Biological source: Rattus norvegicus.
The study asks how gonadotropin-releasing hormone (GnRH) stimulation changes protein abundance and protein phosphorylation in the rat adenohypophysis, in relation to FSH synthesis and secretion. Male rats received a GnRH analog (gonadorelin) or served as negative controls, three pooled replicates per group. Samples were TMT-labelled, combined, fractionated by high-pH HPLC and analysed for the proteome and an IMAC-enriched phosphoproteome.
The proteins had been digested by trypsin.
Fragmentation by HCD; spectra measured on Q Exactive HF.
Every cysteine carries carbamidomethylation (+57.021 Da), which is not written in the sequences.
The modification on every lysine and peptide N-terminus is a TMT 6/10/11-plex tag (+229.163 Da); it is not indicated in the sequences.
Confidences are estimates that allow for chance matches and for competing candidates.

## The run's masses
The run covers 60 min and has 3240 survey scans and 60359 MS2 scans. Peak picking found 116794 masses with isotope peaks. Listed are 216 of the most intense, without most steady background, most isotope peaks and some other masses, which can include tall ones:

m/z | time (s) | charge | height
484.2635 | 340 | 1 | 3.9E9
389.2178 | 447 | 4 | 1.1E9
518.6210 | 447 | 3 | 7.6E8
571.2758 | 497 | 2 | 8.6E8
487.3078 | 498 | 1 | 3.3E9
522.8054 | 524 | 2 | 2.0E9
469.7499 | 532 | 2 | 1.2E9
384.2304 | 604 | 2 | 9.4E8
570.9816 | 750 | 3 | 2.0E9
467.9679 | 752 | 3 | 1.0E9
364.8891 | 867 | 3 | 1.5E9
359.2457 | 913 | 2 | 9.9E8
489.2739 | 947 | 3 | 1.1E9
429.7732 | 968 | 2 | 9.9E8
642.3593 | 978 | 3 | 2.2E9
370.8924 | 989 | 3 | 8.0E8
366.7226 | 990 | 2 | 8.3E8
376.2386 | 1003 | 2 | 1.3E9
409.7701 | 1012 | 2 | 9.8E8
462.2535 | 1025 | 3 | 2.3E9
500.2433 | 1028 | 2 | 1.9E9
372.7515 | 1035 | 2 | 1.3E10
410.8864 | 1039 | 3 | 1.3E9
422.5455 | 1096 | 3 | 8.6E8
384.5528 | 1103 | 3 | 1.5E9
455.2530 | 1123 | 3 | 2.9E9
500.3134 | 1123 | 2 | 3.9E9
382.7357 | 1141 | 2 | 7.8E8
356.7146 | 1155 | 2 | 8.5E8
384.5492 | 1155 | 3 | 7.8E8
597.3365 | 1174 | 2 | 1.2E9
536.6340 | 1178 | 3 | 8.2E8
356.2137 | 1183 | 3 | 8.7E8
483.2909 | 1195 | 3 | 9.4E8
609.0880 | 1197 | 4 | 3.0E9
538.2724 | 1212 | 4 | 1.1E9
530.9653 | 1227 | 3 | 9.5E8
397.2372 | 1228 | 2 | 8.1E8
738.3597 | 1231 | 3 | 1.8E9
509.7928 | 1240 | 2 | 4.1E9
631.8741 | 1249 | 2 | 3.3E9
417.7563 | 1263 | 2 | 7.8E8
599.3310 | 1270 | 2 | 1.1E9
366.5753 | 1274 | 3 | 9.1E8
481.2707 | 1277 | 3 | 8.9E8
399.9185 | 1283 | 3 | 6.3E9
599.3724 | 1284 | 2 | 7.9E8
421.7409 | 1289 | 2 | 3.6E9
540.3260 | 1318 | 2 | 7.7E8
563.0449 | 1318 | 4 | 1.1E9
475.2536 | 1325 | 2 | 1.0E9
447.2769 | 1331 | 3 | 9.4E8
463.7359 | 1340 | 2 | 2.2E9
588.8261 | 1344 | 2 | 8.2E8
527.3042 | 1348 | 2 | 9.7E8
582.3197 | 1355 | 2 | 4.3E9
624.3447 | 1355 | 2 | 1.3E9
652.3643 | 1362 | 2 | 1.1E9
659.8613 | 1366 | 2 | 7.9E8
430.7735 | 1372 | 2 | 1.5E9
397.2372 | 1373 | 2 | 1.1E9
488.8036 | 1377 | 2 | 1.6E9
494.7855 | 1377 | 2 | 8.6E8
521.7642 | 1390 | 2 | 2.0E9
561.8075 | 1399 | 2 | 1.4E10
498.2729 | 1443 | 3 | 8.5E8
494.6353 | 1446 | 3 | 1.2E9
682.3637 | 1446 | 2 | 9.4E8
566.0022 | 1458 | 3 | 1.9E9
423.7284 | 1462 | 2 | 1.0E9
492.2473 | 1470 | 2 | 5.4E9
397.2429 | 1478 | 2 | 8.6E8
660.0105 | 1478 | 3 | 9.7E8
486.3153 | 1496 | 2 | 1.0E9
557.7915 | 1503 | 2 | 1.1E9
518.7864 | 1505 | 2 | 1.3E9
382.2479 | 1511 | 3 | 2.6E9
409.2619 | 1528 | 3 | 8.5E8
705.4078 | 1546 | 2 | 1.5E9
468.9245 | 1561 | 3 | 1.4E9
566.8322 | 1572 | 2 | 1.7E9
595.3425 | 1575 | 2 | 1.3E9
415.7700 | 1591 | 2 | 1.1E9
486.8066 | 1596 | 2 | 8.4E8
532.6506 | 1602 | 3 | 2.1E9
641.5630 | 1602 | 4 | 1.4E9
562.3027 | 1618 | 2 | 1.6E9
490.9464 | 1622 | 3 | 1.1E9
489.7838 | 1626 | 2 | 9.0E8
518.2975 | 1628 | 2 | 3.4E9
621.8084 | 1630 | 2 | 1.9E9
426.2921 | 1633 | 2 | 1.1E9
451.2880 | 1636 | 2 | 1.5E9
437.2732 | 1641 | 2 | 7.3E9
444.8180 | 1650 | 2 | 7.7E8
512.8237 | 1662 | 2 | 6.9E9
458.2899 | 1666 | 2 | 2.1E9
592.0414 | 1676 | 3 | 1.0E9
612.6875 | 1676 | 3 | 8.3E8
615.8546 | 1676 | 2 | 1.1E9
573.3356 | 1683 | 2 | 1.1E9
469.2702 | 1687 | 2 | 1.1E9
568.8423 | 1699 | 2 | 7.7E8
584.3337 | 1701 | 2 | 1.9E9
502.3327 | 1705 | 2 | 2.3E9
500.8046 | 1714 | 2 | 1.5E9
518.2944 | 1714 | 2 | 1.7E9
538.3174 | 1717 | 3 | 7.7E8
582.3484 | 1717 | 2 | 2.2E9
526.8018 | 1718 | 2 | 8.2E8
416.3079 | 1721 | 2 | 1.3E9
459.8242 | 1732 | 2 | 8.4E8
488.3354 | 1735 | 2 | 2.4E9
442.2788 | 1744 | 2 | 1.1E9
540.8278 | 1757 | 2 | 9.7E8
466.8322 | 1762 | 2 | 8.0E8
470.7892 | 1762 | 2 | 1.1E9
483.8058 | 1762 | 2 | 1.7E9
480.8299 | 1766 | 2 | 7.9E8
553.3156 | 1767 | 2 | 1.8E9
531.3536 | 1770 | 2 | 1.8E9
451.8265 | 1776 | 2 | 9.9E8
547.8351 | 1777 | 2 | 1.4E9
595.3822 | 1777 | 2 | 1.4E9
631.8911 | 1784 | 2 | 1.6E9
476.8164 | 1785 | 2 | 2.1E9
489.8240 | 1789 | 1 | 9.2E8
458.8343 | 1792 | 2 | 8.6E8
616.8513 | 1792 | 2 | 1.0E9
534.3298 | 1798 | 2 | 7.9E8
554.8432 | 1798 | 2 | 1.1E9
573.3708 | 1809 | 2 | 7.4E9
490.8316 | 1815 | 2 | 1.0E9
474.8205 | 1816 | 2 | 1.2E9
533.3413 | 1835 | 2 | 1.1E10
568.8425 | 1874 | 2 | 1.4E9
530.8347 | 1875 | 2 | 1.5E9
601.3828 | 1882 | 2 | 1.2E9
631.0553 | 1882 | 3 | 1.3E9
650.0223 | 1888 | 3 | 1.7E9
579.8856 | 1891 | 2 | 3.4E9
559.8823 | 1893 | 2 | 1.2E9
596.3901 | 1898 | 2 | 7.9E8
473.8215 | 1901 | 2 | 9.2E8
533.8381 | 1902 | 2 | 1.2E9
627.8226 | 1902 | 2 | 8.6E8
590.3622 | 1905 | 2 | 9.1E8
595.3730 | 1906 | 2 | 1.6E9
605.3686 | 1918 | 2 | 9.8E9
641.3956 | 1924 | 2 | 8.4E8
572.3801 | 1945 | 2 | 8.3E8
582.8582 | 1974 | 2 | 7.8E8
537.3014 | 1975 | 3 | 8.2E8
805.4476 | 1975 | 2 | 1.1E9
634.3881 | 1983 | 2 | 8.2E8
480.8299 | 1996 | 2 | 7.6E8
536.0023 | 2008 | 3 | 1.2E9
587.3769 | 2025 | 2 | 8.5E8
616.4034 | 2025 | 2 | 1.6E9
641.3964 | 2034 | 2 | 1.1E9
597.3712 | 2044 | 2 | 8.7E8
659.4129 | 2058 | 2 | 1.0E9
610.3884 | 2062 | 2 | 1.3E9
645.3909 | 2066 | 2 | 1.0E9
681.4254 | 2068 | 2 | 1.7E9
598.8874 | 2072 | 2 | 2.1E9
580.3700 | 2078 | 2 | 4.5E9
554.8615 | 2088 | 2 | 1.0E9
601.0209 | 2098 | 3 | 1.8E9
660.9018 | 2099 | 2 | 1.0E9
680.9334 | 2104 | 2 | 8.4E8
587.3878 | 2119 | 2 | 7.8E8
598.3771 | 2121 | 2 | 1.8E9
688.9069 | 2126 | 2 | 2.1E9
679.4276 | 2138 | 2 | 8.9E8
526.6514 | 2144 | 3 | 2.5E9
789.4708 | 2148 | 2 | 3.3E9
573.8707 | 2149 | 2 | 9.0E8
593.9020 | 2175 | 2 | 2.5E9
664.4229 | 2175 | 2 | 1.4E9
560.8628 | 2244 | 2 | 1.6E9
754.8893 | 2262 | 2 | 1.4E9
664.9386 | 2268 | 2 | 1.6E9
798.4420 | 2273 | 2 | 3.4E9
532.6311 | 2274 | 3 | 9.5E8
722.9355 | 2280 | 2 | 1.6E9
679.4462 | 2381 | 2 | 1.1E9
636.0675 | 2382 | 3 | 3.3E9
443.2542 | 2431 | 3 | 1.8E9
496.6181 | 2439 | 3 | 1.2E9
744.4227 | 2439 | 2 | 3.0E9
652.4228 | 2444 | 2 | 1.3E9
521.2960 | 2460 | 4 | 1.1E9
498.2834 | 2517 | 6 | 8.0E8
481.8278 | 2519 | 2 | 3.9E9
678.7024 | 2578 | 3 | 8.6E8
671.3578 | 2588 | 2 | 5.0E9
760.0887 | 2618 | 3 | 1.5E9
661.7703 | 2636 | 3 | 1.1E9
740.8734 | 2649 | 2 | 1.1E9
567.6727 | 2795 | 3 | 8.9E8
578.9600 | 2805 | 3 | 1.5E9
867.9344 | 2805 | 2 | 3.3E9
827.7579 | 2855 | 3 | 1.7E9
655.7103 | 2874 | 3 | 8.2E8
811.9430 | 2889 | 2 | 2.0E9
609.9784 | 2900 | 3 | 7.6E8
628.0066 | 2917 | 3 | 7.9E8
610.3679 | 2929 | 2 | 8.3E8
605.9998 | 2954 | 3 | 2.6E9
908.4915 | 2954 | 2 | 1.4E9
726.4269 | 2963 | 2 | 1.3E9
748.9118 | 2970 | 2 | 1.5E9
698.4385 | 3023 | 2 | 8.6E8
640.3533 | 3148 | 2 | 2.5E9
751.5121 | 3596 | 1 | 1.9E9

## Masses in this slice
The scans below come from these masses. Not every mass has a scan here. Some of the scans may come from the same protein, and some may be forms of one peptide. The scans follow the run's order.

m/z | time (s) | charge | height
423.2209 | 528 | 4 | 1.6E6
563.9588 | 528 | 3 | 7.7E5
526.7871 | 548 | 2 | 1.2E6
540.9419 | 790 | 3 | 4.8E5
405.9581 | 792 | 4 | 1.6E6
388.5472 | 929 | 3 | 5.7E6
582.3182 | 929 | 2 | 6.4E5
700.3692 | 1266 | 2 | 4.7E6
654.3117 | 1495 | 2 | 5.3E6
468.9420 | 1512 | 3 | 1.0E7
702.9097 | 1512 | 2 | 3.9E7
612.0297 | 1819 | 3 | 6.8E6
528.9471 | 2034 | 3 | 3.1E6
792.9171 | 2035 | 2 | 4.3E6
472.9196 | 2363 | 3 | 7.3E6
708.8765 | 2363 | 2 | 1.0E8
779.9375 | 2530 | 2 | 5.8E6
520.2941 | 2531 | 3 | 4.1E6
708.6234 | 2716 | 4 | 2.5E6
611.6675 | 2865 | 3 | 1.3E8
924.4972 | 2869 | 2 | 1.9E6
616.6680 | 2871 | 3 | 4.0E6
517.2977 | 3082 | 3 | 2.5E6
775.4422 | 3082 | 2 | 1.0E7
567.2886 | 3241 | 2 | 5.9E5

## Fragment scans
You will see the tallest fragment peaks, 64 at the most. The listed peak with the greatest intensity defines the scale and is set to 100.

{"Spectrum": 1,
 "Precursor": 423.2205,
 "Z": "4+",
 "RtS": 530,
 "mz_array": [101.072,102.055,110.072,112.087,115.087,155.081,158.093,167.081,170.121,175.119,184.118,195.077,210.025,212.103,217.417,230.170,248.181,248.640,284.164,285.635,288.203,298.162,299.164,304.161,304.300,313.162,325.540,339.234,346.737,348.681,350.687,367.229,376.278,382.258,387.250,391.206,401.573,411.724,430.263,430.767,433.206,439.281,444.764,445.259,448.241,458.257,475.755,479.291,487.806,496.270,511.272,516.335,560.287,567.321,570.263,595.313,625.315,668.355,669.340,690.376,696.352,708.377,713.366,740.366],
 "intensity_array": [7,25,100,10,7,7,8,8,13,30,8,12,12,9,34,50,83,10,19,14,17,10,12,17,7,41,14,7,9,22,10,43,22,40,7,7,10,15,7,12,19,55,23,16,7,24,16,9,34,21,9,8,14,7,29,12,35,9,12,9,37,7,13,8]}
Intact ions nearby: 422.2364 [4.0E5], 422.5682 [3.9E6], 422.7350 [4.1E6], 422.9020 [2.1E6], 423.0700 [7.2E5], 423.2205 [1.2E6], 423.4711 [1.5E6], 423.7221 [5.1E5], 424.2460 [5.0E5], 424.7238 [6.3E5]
Match: NNHLNQAVHEER [99%]
Protein: RalA-binding protein 1 (Ralbp1, Q62796)
What each peak is:
mz,ion
110.072,imm. H
230.170,cleaved tag
175.119,y1
570.263,y4
102.055,imm. E
458.257,b2
433.206,y3
304.161,y2
475.755,b6++
411.724,b5++
285.635,y4++
669.340,y5
595.313,b3
112.087,imm. R-NH3
298.162,b3++
511.272,b7++
740.366,y6
158.093,y1-NH3
101.072,imm. Q
567.321,a3
430.263,a2

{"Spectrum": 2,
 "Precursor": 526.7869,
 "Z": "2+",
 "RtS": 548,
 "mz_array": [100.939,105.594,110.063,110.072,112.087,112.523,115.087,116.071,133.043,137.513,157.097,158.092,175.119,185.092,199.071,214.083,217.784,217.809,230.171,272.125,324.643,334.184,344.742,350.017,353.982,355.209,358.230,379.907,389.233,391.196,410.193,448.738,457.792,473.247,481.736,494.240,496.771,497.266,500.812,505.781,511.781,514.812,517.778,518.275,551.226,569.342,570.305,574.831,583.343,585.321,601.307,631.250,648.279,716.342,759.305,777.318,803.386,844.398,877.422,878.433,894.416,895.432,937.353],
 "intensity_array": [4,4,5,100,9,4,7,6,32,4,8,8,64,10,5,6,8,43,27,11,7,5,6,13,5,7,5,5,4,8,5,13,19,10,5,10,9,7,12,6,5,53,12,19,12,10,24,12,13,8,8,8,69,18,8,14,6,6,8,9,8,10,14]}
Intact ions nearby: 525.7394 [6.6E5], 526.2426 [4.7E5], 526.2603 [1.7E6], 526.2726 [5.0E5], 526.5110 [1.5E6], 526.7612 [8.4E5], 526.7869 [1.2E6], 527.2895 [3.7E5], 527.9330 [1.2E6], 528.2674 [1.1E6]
Match: no peptide assigned

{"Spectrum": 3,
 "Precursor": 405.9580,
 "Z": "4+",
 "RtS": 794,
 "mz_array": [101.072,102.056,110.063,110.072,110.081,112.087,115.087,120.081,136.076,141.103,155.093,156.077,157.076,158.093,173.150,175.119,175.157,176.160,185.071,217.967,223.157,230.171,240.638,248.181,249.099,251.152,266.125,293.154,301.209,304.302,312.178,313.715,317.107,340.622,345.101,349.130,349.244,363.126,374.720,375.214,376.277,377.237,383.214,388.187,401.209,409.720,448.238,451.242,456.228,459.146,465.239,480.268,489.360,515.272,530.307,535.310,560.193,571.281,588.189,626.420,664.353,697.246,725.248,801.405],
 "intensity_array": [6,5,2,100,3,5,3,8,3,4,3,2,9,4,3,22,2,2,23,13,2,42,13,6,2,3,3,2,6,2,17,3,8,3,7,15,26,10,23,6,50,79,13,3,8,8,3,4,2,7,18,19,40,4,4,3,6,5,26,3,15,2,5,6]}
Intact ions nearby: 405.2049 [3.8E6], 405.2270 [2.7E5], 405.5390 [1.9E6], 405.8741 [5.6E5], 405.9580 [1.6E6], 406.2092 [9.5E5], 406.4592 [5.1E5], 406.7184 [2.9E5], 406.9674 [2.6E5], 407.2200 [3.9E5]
Match: AFSEHQPDPAHR [99%]
Protein: Aprataxin and PNK-like factor (Aplf, A6IB10)
What each peak is:
mz,ion
110.072,imm. H
230.171,cleaved tag
175.119,y1
480.268,y4
465.239,b6++
312.178,y2
664.353,b4
240.638,y4++
383.214,y3
120.081,imm. F
401.209,b5++
801.405,b5
301.209,b1
101.072,imm. Q
102.056,imm. E
112.087,imm. R-NH3
571.281,b8++
158.093,y1-NH3
535.310,b3
456.228,b6-H2O++

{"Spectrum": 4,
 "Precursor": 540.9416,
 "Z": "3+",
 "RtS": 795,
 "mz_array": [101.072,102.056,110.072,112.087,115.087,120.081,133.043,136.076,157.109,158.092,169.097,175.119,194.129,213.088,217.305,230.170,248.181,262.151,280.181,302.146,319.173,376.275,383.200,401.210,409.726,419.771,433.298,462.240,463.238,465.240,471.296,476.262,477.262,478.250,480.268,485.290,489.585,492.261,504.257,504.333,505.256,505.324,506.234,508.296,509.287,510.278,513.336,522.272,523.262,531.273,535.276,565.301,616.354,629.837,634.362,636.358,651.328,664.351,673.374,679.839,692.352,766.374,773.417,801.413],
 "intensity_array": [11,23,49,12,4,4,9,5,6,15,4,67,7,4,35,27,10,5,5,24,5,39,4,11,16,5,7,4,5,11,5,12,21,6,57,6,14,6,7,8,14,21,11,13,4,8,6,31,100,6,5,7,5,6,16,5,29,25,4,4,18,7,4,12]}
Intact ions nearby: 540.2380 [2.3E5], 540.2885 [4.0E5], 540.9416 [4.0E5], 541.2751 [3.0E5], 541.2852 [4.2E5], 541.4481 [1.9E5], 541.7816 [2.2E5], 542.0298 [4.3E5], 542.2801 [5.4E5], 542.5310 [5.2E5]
Same neutral mass as scan 3, at another charge and at about the same time. Recurring here: scan 3's b4, b5, b5++, b6++, y1 and y4.
Match: AFSEHQPDPAHR [90%]
Protein: Aprataxin and PNK-like factor (Aplf, A6IB10)
What each peak is:
mz,ion
175.119,y1
480.268,y4
110.072,imm. H
230.170,cleaved tag
664.351,b4
102.056,imm. E
692.352,y6
158.092,y1-NH3
505.256,b7-NH3++
801.413,b5
112.087,imm. R-NH3
465.240,b6++
101.072,imm. Q
401.210,b5++
157.109,y1-H2O
463.238,y4-NH3
636.358,a4
773.417,a5
120.081,imm. F

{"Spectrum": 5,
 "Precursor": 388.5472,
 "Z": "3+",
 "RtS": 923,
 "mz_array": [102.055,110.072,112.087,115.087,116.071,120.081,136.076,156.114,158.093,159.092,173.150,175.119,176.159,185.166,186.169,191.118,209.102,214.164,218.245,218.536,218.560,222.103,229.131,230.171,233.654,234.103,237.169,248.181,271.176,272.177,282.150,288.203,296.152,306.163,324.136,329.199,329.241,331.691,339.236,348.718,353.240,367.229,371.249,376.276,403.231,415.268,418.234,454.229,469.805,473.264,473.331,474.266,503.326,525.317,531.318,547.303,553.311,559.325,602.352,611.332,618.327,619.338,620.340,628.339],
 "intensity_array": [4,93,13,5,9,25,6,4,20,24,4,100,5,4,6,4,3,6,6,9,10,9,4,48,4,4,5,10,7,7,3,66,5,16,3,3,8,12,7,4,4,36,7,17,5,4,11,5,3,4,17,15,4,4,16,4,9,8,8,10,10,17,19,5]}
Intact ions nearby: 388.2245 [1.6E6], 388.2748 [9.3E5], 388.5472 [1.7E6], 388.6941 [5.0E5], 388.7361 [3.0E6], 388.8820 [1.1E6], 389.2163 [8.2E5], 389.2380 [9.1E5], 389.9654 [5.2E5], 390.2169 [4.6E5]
Match: HWHADLR [99%]
Protein: Sarcosine dehydrogenase, mitochondrial (Sardh, Q64380)
What each peak is:
mz,ion
175.119,y1
110.072,imm. H
288.203,y2
230.171,cleaved tag
367.229,b1
159.092,imm. W
158.093,y1-NH3
306.163,y5++
474.266,y4
112.087,imm. R-NH3
611.332,y5
553.311,b2
339.236,a1
271.176,y2-NH3
403.231,y3
525.317,a2
209.102,int(HA)

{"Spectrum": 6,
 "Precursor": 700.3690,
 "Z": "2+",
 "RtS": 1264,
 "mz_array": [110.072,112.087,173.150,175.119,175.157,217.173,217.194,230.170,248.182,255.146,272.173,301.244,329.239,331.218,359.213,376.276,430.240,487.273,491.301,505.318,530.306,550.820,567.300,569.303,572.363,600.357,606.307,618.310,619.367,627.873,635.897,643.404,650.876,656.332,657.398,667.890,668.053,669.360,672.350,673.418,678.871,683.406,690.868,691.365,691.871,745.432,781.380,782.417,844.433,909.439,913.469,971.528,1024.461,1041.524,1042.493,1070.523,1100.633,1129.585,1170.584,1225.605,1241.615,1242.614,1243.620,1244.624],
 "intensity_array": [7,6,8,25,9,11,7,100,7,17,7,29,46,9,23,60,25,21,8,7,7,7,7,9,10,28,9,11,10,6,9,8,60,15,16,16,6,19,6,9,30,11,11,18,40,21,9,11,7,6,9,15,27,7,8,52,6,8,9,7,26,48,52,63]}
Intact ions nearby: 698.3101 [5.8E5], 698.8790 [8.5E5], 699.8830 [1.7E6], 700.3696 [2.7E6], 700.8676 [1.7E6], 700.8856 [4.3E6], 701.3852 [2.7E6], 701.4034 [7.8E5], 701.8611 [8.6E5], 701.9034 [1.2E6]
Match: EQMYQDK [99%]
Protein: SDS3 homolog, SIN3A corepressor complex component (Suds3, M0RBT5)
What each peak is:
mz,ion
230.170,cleaved tag
376.276,y1
1024.461,b6
359.213,b1
487.273,b2
691.365,prec-H2O++
618.310,b3
782.417,y4
619.367,y3
913.469,y5
781.380,b4
331.218,a1
491.301,y2
1041.524,y6
909.439,b5

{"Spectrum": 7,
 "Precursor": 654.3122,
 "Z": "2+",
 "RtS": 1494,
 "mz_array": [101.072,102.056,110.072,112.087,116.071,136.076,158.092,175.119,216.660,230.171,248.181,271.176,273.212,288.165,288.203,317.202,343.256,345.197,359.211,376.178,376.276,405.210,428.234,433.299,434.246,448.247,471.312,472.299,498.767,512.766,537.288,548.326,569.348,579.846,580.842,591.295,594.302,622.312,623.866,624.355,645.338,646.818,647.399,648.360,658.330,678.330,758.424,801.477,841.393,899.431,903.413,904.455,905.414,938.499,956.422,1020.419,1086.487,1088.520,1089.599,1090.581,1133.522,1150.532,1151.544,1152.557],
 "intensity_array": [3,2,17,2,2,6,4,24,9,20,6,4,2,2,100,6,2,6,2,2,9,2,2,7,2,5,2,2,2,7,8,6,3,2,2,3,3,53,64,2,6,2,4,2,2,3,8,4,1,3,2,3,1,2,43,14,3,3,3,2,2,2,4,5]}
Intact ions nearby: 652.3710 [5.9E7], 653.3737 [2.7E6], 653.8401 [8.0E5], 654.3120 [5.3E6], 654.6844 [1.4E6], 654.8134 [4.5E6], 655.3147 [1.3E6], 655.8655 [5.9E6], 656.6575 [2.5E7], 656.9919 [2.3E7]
Match: DM(ox)YSYDIR [90%]
Protein: Sarcosine dehydrogenase, mitochondrial (Sardh, Q64380)
What each peak is:
mz,ion
288.203,y2
622.312,prec-CH4SO++
956.422,b6-CH4SO
175.119,y1
230.171,cleaved tag
1020.419,b6
345.197,b1
317.202,a1
136.076,imm. Y
158.092,y1-NH3
271.176,y2-NH3
899.431,y7-CH4SO
678.330,b4-CH4SO
591.295,b3-CH4SO
112.087,imm. R-NH3
428.234,b2-CH4SO
841.393,b5-CH4SO

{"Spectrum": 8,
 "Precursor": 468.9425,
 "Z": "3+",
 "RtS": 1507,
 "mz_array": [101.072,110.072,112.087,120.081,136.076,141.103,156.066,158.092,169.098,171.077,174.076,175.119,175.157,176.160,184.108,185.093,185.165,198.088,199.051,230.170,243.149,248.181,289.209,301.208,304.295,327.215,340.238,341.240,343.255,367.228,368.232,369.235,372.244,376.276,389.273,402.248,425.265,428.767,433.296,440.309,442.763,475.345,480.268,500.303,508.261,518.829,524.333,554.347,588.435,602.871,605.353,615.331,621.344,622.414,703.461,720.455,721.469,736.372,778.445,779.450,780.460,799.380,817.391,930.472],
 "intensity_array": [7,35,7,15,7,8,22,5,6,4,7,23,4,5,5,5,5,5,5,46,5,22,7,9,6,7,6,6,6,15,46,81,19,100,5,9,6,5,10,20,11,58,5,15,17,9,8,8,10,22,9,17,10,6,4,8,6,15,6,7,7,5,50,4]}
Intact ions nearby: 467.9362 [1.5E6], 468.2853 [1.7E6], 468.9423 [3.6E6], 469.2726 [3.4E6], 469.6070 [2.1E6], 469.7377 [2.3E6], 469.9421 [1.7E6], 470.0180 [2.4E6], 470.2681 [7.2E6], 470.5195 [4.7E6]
Match: AAQDSDLVK [99%]
Protein: Torsin-1A-interacting protein 1 (Tor1aip1, Q5PQX1)
What each peak is:
mz,ion
376.276,y1
475.345,y2
817.391,b6
230.170,cleaved tag
372.244,b2
615.331,b4
500.303,b3
301.208,b1
101.072,imm. Q
799.380,b6-H2O
703.461,y4
930.472,b7

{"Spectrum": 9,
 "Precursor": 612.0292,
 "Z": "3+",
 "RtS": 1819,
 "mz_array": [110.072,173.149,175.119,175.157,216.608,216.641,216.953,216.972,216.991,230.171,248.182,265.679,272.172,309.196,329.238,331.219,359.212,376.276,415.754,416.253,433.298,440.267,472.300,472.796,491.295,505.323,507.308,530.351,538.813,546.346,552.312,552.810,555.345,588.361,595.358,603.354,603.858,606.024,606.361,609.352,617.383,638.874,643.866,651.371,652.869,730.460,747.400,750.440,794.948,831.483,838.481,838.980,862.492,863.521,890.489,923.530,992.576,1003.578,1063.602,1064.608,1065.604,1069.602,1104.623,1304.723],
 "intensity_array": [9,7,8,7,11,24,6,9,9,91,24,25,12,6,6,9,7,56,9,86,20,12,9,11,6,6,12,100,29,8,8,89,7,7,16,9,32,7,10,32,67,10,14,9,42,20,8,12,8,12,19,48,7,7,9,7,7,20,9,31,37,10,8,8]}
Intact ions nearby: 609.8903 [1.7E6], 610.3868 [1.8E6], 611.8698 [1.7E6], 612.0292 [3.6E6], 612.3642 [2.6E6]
Match: KEDLCISPGK [99%]
Protein: Exosome complex component RRP43 (Exosc8, A6JVC8)
What each peak is:
mz,ion
530.351,y3
230.171,cleaved tag
552.810,b5++
416.253,b3++
617.383,y4
376.276,y1
652.869,b7++
609.352,b6++
265.679,y3++
730.460,y5
433.298,y2
1003.578,y7
643.866,b7-H2O++
472.796,b4++
606.361,prec-NH3+++
890.489,y6
1104.623,b5
1304.723,b7
606.024,prec-H2O+++
309.196,y4++

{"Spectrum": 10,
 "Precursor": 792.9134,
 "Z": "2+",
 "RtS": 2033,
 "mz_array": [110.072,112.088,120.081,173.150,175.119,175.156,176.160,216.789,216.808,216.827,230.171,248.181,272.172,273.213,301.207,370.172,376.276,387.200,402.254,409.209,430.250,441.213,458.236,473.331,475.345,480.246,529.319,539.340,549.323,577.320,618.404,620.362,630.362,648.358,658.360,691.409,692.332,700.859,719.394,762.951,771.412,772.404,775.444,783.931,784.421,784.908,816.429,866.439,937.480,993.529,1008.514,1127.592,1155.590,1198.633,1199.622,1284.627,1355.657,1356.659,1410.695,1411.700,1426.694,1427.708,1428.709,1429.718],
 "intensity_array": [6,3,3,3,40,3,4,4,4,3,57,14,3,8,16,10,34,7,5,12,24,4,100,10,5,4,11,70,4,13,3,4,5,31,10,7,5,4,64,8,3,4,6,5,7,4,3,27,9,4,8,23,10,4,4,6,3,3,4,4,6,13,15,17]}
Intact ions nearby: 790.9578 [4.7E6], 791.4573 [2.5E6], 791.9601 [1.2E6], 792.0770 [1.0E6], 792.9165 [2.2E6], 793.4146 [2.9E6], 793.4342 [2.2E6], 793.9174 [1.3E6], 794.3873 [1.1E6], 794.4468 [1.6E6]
Match: AEFAAPPVDAPDR [99%]
Protein: Exosome complex component RRP43 (Exosc8, A6JVC8)
What each peak is:
mz,ion
458.236,y4
719.394,b5
230.171,cleaved tag
175.119,y1
648.358,b4
866.439,y8
430.250,b2
1127.592,b9
301.207,b1
577.320,b3
409.209,int(PPVD)
370.172,y3-NH3
1155.590,y11
937.480,y9
273.213,a1
1008.514,y10
387.200,y3
1284.627,y12
402.254,a2
1198.633,b10
620.362,a4
441.213,y4-NH3
549.323,a3
480.246,int(PPVDA)
120.081,imm. F
112.088,imm. R-NH3

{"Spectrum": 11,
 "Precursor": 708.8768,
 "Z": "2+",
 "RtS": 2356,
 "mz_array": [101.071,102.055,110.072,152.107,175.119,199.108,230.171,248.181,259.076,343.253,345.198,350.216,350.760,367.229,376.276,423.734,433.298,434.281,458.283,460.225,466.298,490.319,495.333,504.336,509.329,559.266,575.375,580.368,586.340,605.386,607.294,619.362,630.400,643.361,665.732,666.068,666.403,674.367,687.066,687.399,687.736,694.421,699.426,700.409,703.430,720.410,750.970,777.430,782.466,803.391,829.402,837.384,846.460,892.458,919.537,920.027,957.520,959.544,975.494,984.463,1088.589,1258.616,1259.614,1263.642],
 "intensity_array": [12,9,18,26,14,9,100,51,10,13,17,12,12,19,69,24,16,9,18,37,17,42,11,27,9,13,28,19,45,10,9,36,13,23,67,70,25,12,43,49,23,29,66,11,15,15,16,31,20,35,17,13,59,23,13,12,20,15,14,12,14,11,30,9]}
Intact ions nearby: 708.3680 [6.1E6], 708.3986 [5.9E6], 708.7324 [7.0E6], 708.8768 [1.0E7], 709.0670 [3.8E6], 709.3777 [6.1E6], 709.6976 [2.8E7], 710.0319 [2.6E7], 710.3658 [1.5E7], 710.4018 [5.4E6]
Match: DDFTEFGK [90%]
Protein: Eukaryotic translation initiation factor 3 subunit J (Eif3j, A0JPM9)
What each peak is:
mz,ion
230.171,cleaved tag
376.276,y1
460.225,b2
957.520,y6
580.368,y3
345.198,b1
433.298,y2
837.384,b5
607.294,b3
102.055,imm. E
Likely also present: IDQLM(ox)IEM(ox)DGTENK/3 at m/z 709.70, with b2 458.283, y2 490.319, b3 586.340, y3 619.362, b4 699.426, y4 720.410, y5 777.430, b5 846.460, y6 892.458, b6 959.544, b7 1088.589

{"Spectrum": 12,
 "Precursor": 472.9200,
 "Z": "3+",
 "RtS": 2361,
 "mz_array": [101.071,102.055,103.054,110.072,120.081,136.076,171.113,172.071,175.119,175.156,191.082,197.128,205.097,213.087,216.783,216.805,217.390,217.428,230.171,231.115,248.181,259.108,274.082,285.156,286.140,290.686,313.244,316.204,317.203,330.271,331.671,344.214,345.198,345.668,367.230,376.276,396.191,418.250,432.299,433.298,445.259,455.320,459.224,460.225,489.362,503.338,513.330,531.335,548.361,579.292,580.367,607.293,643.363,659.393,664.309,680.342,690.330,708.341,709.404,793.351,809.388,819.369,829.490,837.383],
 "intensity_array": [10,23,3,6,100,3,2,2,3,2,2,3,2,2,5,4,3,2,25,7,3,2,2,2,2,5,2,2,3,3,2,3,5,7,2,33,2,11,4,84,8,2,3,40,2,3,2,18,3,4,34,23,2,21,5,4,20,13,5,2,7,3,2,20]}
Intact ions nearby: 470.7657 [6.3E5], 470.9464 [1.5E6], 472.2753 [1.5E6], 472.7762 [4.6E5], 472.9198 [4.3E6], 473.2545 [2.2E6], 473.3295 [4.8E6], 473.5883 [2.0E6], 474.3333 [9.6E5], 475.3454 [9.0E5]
The same neutral mass as scan 11, at another charge and at about the same time. Recurring here: that scan's b1, b2, b3, b5, y1, y2 and y3.
Match: DDFTEFGK [99%]
Protein: Eukaryotic translation initiation factor 3 subunit J (Eif3j, A0JPM9)
What each peak is:
mz,ion
120.081,imm. F
433.298,y2
460.225,b2
580.367,y3
376.276,y1
230.171,cleaved tag
102.055,imm. E
607.293,b3
690.330,b4-H2O
837.383,b5
708.341,b4
809.388,a5
709.404,y4
290.686,y3++
345.198,b1
680.342,a4
579.292,a3
819.369,b5-H2O
317.203,a1
205.097,int(FG)

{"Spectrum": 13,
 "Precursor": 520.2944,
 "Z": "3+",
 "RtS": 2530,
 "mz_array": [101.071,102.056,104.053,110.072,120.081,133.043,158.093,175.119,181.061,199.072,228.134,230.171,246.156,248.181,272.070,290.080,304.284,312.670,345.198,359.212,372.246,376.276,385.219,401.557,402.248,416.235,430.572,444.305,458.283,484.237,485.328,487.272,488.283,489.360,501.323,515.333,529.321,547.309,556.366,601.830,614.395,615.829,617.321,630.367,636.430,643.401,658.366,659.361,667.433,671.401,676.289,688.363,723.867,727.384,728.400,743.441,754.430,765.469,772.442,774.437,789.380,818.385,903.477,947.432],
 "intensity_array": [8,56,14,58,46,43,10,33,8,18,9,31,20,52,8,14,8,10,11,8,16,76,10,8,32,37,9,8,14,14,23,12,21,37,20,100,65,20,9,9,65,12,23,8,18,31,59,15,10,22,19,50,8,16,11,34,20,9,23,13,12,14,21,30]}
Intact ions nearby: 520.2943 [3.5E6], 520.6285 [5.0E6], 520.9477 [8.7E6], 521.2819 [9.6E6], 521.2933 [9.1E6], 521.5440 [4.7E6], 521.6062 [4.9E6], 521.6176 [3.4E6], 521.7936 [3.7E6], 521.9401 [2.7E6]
Match: AALEGTVAEIEAR [99%]
Protein: Keratin, type I cytoskeletal 19 (Krt19, Q63279) (or a close relative)
What each peak is:
mz,ion
102.056,imm. E
688.363,y6
175.119,y1
230.171,cleaved tag
485.328,b3
617.321,y5
772.442,b6
488.283,y4
246.156,y2
754.430,b6-H2O
372.246,b2
158.093,y1-NH3
Likely also present: EGIECEVINLR/3 at m/z 520.95, with y3 402.248, b2 416.235, y4 515.333, b3 529.321, y5 614.395, b4 658.366, y6 743.441, y7 903.477, b6 947.432

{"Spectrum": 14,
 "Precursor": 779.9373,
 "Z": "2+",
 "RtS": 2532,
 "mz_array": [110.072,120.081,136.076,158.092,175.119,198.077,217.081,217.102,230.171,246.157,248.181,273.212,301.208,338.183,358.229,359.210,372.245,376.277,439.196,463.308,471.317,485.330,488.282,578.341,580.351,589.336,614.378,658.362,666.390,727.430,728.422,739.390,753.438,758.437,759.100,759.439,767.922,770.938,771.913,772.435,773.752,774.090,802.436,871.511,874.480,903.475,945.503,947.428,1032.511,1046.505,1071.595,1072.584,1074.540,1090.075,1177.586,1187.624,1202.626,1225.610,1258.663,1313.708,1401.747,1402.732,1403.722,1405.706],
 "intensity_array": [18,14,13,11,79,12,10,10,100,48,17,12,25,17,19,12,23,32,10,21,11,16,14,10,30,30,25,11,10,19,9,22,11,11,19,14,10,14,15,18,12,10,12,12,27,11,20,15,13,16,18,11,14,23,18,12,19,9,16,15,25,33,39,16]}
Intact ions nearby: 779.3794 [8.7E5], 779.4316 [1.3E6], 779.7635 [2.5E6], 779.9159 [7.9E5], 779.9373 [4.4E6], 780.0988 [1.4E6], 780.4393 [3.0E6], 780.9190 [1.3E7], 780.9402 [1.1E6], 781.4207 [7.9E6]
Same neutral mass as scan 13, at another charge and at about the same time. Recurring here: that scan's b2, b3, b6, y1, y2 and y4.
Match: AALEGTVAEIEAR [99%]
Protein: Keratin, type I cytoskeletal 19 (Krt19, Q63279) (or a close relative)
What each peak is:
mz,ion
230.171,cleaved tag
175.119,y1
246.157,y2
614.378,b4
301.208,b1
372.245,b2
945.503,y9
772.435,b6
1071.595,b9
485.330,b3
1258.663,y12
1313.708,b11
1074.540,y10
488.282,y4
770.938,prec-H2O++
273.212,a1
871.511,b7
1187.624,y11
158.092,y1-NH3
Likely also present: EGIECEVINLR/2 at m/z 780.92, with b4 658.362, y7 903.475, y8 1032.511, b7 1046.505, y10 1202.626

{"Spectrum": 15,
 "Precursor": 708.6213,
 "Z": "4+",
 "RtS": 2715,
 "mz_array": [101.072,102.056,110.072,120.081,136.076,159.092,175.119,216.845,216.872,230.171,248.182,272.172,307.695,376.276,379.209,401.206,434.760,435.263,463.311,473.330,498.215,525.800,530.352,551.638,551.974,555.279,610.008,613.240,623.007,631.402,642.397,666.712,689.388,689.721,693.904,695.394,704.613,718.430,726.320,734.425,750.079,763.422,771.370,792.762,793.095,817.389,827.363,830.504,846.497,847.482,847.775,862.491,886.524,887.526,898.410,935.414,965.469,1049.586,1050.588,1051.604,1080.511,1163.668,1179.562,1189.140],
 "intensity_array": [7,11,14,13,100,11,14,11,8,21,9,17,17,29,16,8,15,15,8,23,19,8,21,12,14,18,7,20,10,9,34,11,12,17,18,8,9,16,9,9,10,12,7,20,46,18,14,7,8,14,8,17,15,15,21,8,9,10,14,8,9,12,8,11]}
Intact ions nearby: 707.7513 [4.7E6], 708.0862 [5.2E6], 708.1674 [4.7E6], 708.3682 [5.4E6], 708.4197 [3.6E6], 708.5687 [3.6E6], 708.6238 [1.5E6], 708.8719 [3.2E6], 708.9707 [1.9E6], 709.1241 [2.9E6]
Match: AAQDSDLVKHEVDQELTDGFR [90%]
Protein: Torsin-1A-interacting protein 1 (Tor1aip1, Q5PQX1)
What each peak is:
mz,ion
230.171,cleaved tag
693.904,b9++
817.389,b6
379.209,y3
110.072,imm. H
175.119,y1
551.974,b11+++ 13C
120.081,imm. F
551.638,b11+++
102.056,imm. E
623.007,b13+++
965.469,y8
1179.562,y10
101.072,imm. Q
Likely also present: AVSIQTGYLIQSTGPK/3 at m/z 707.75, with y1 376.276, y2 473.330, y3 530.352, y4 631.402, y5 718.430, b7 886.524, b8 1049.586

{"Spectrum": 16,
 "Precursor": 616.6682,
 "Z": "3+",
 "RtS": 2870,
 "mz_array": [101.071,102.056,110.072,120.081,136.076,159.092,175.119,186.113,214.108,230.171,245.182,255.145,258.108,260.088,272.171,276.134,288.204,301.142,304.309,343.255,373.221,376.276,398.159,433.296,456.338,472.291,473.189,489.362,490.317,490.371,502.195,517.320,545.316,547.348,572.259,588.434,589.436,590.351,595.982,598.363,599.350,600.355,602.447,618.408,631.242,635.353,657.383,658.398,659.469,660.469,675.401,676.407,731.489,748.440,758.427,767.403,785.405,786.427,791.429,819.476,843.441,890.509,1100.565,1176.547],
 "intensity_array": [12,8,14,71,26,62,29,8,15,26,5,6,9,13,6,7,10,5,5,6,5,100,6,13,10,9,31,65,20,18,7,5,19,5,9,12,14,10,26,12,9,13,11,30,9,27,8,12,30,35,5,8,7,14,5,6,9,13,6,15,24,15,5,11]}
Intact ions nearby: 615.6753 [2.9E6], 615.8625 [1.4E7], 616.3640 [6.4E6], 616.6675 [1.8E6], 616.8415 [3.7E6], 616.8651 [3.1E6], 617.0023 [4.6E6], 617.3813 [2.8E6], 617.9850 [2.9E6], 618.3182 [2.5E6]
Match: AEGLGEGWAIYVTPR [99%]
Protein: Torsin-1A-interacting protein 1 (Tor1aip1, Q5PQX1)
What each peak is:
mz,ion
159.092,imm. W
175.119,y1
635.353,y5
136.076,imm. Y
230.171,cleaved tag
843.441,b7
819.476,y7
748.440,y6
786.427,b6
600.355,b4
472.291,y4
102.056,imm. E
657.383,b5
255.145,y2-NH3
272.171,y2
758.427,a6
1100.565,b9
373.221,y3

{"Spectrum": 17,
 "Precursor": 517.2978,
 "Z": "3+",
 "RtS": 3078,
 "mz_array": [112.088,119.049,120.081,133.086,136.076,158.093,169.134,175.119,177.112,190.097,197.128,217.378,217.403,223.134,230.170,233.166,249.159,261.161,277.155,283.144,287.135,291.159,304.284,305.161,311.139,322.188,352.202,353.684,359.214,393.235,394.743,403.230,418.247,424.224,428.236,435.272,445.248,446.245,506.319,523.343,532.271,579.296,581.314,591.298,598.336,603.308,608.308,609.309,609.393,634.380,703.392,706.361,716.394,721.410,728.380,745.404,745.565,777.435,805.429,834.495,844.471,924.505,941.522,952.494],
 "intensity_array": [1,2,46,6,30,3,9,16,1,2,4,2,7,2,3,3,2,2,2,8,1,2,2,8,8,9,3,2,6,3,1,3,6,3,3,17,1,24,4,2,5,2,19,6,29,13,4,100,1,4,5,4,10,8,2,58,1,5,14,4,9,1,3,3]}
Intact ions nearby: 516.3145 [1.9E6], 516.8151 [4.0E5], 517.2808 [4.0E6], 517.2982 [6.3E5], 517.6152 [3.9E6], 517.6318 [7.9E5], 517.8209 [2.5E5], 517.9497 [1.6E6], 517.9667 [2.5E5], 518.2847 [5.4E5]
Match: YLQSLLAEVER [99%]
Protein: Luc7-like protein (Luc7l3, D3ZFB2)
What each peak is:
mz,ion
136.076,imm. Y
175.119,y1
603.308,y5
716.394,y6
721.410,b4
703.392,b4-H2O
532.271,y4
506.319,b2
634.380,b3
834.495,b5
158.093,y1-NH3
403.230,y3
230.170,cleaved tag
393.235,b1
112.088,imm. R-NH3
287.135,y2-NH3
Likely also present: ESYPVFYLFR/3 at m/z 517.28, with y2 322.188, y3 435.272, b2 446.245, y4 598.336, b3 609.309, b4 706.361, y5 745.404, b5 805.429, y6 844.471, y7 941.522, b6 952.494

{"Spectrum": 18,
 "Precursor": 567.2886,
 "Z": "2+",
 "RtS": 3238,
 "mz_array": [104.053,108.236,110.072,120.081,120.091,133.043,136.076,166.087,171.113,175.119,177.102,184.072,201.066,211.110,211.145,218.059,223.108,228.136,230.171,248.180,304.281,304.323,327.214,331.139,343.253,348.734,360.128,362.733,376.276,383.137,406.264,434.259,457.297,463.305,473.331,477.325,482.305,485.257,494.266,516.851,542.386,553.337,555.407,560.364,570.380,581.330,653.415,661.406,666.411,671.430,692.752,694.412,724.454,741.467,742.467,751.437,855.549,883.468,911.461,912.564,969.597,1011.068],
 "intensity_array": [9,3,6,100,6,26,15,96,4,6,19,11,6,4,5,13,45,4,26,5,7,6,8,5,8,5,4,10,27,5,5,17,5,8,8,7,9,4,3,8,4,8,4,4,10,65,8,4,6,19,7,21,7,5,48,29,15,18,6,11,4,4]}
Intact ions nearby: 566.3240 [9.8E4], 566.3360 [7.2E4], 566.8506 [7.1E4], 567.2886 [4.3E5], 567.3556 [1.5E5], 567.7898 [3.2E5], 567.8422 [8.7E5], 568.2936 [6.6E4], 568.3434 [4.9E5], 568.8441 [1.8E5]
Match: GFFLGCGF [99%]
Protein: Sarcosine dehydrogenase, mitochondrial (Sardh, Q64380)
What each peak is:
mz,ion
120.081,imm. F
166.087,y1
581.330,b3
223.108,y2
751.437,b5
230.171,cleaved tag
133.043,imm. C(cam)
694.412,b4
883.468,a6
434.259,b2
218.059,int(GC)
553.337,a3
911.461,b6
406.264,a2
383.137,y3
171.113,int(LG)

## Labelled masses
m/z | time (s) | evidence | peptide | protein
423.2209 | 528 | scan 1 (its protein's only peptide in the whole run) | NNHLNQAVHEER | Ralbp1 (rests on one peptide)
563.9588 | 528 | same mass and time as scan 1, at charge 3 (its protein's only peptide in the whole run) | NNHLNQAVHEER | Ralbp1 (rests on one peptide)
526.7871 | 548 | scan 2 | no label | -
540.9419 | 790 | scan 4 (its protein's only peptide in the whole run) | AFSEHQPDPAHR | Aplf (rests on one peptide)
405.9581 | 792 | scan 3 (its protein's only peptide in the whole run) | AFSEHQPDPAHR | Aplf (rests on one peptide)
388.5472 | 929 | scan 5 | HWHADLR | Sardh
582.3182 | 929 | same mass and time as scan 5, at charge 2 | HWHADLR | Sardh
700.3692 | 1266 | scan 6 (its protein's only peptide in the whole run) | EQMYQDK | Suds3 (rests on one peptide)
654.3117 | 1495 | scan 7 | DM(ox)YSYDIR | Sardh
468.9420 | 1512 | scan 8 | AAQDSDLVK | Tor1aip1
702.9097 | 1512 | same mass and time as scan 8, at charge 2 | AAQDSDLVK | Tor1aip1
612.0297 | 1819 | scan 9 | KEDLCISPGK | Exosc8
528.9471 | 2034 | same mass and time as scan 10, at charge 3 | AEFAAPPVDAPDR | Exosc8
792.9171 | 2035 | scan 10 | AEFAAPPVDAPDR | Exosc8
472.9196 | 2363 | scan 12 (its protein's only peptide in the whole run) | DDFTEFGK | Eif3j (rests on one peptide)
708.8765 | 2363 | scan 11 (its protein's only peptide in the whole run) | DDFTEFGK | Eif3j (rests on one peptide)
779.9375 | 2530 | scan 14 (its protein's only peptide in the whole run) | AALEGTVAEIEAR | Krt19 (or a close relative) (rests on one peptide)
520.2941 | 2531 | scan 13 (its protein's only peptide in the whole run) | AALEGTVAEIEAR | Krt19 (or a close relative) (rests on one peptide)
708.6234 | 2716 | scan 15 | AAQDSDLVKHEVDQELTDGFR | Tor1aip1
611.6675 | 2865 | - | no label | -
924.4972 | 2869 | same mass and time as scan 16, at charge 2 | AEGLGEGWAIYVTPR | Tor1aip1
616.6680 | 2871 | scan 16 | AEGLGEGWAIYVTPR | Tor1aip1
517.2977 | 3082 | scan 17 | YLQSLLAEVER | Luc7l3
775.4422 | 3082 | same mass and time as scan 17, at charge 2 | YLQSLLAEVER | Luc7l3
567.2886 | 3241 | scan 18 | GFFLGCGF | Sardh

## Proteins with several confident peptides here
- Scans 5, 7 and 18: 3 peptides of Sarcosine dehydrogenase, mitochondrial (Sardh, Q64380). These scans cover residues 403-410, 437-444 and 780-786 of its 919 residues.
- Scans 8, 15 and 16: 3 peptides of Torsin-1A-interacting protein 1 (Tor1aip1, Q5PQX1). These scans cover residues 8-22 and 450-470 of its 583 residues.
- Scans 9 and 10: 2 peptides of Exosome complex component RRP43 (Exosc8, A6JVC8). These scans cover residues 64-76 and 121-130 of its 276 residues.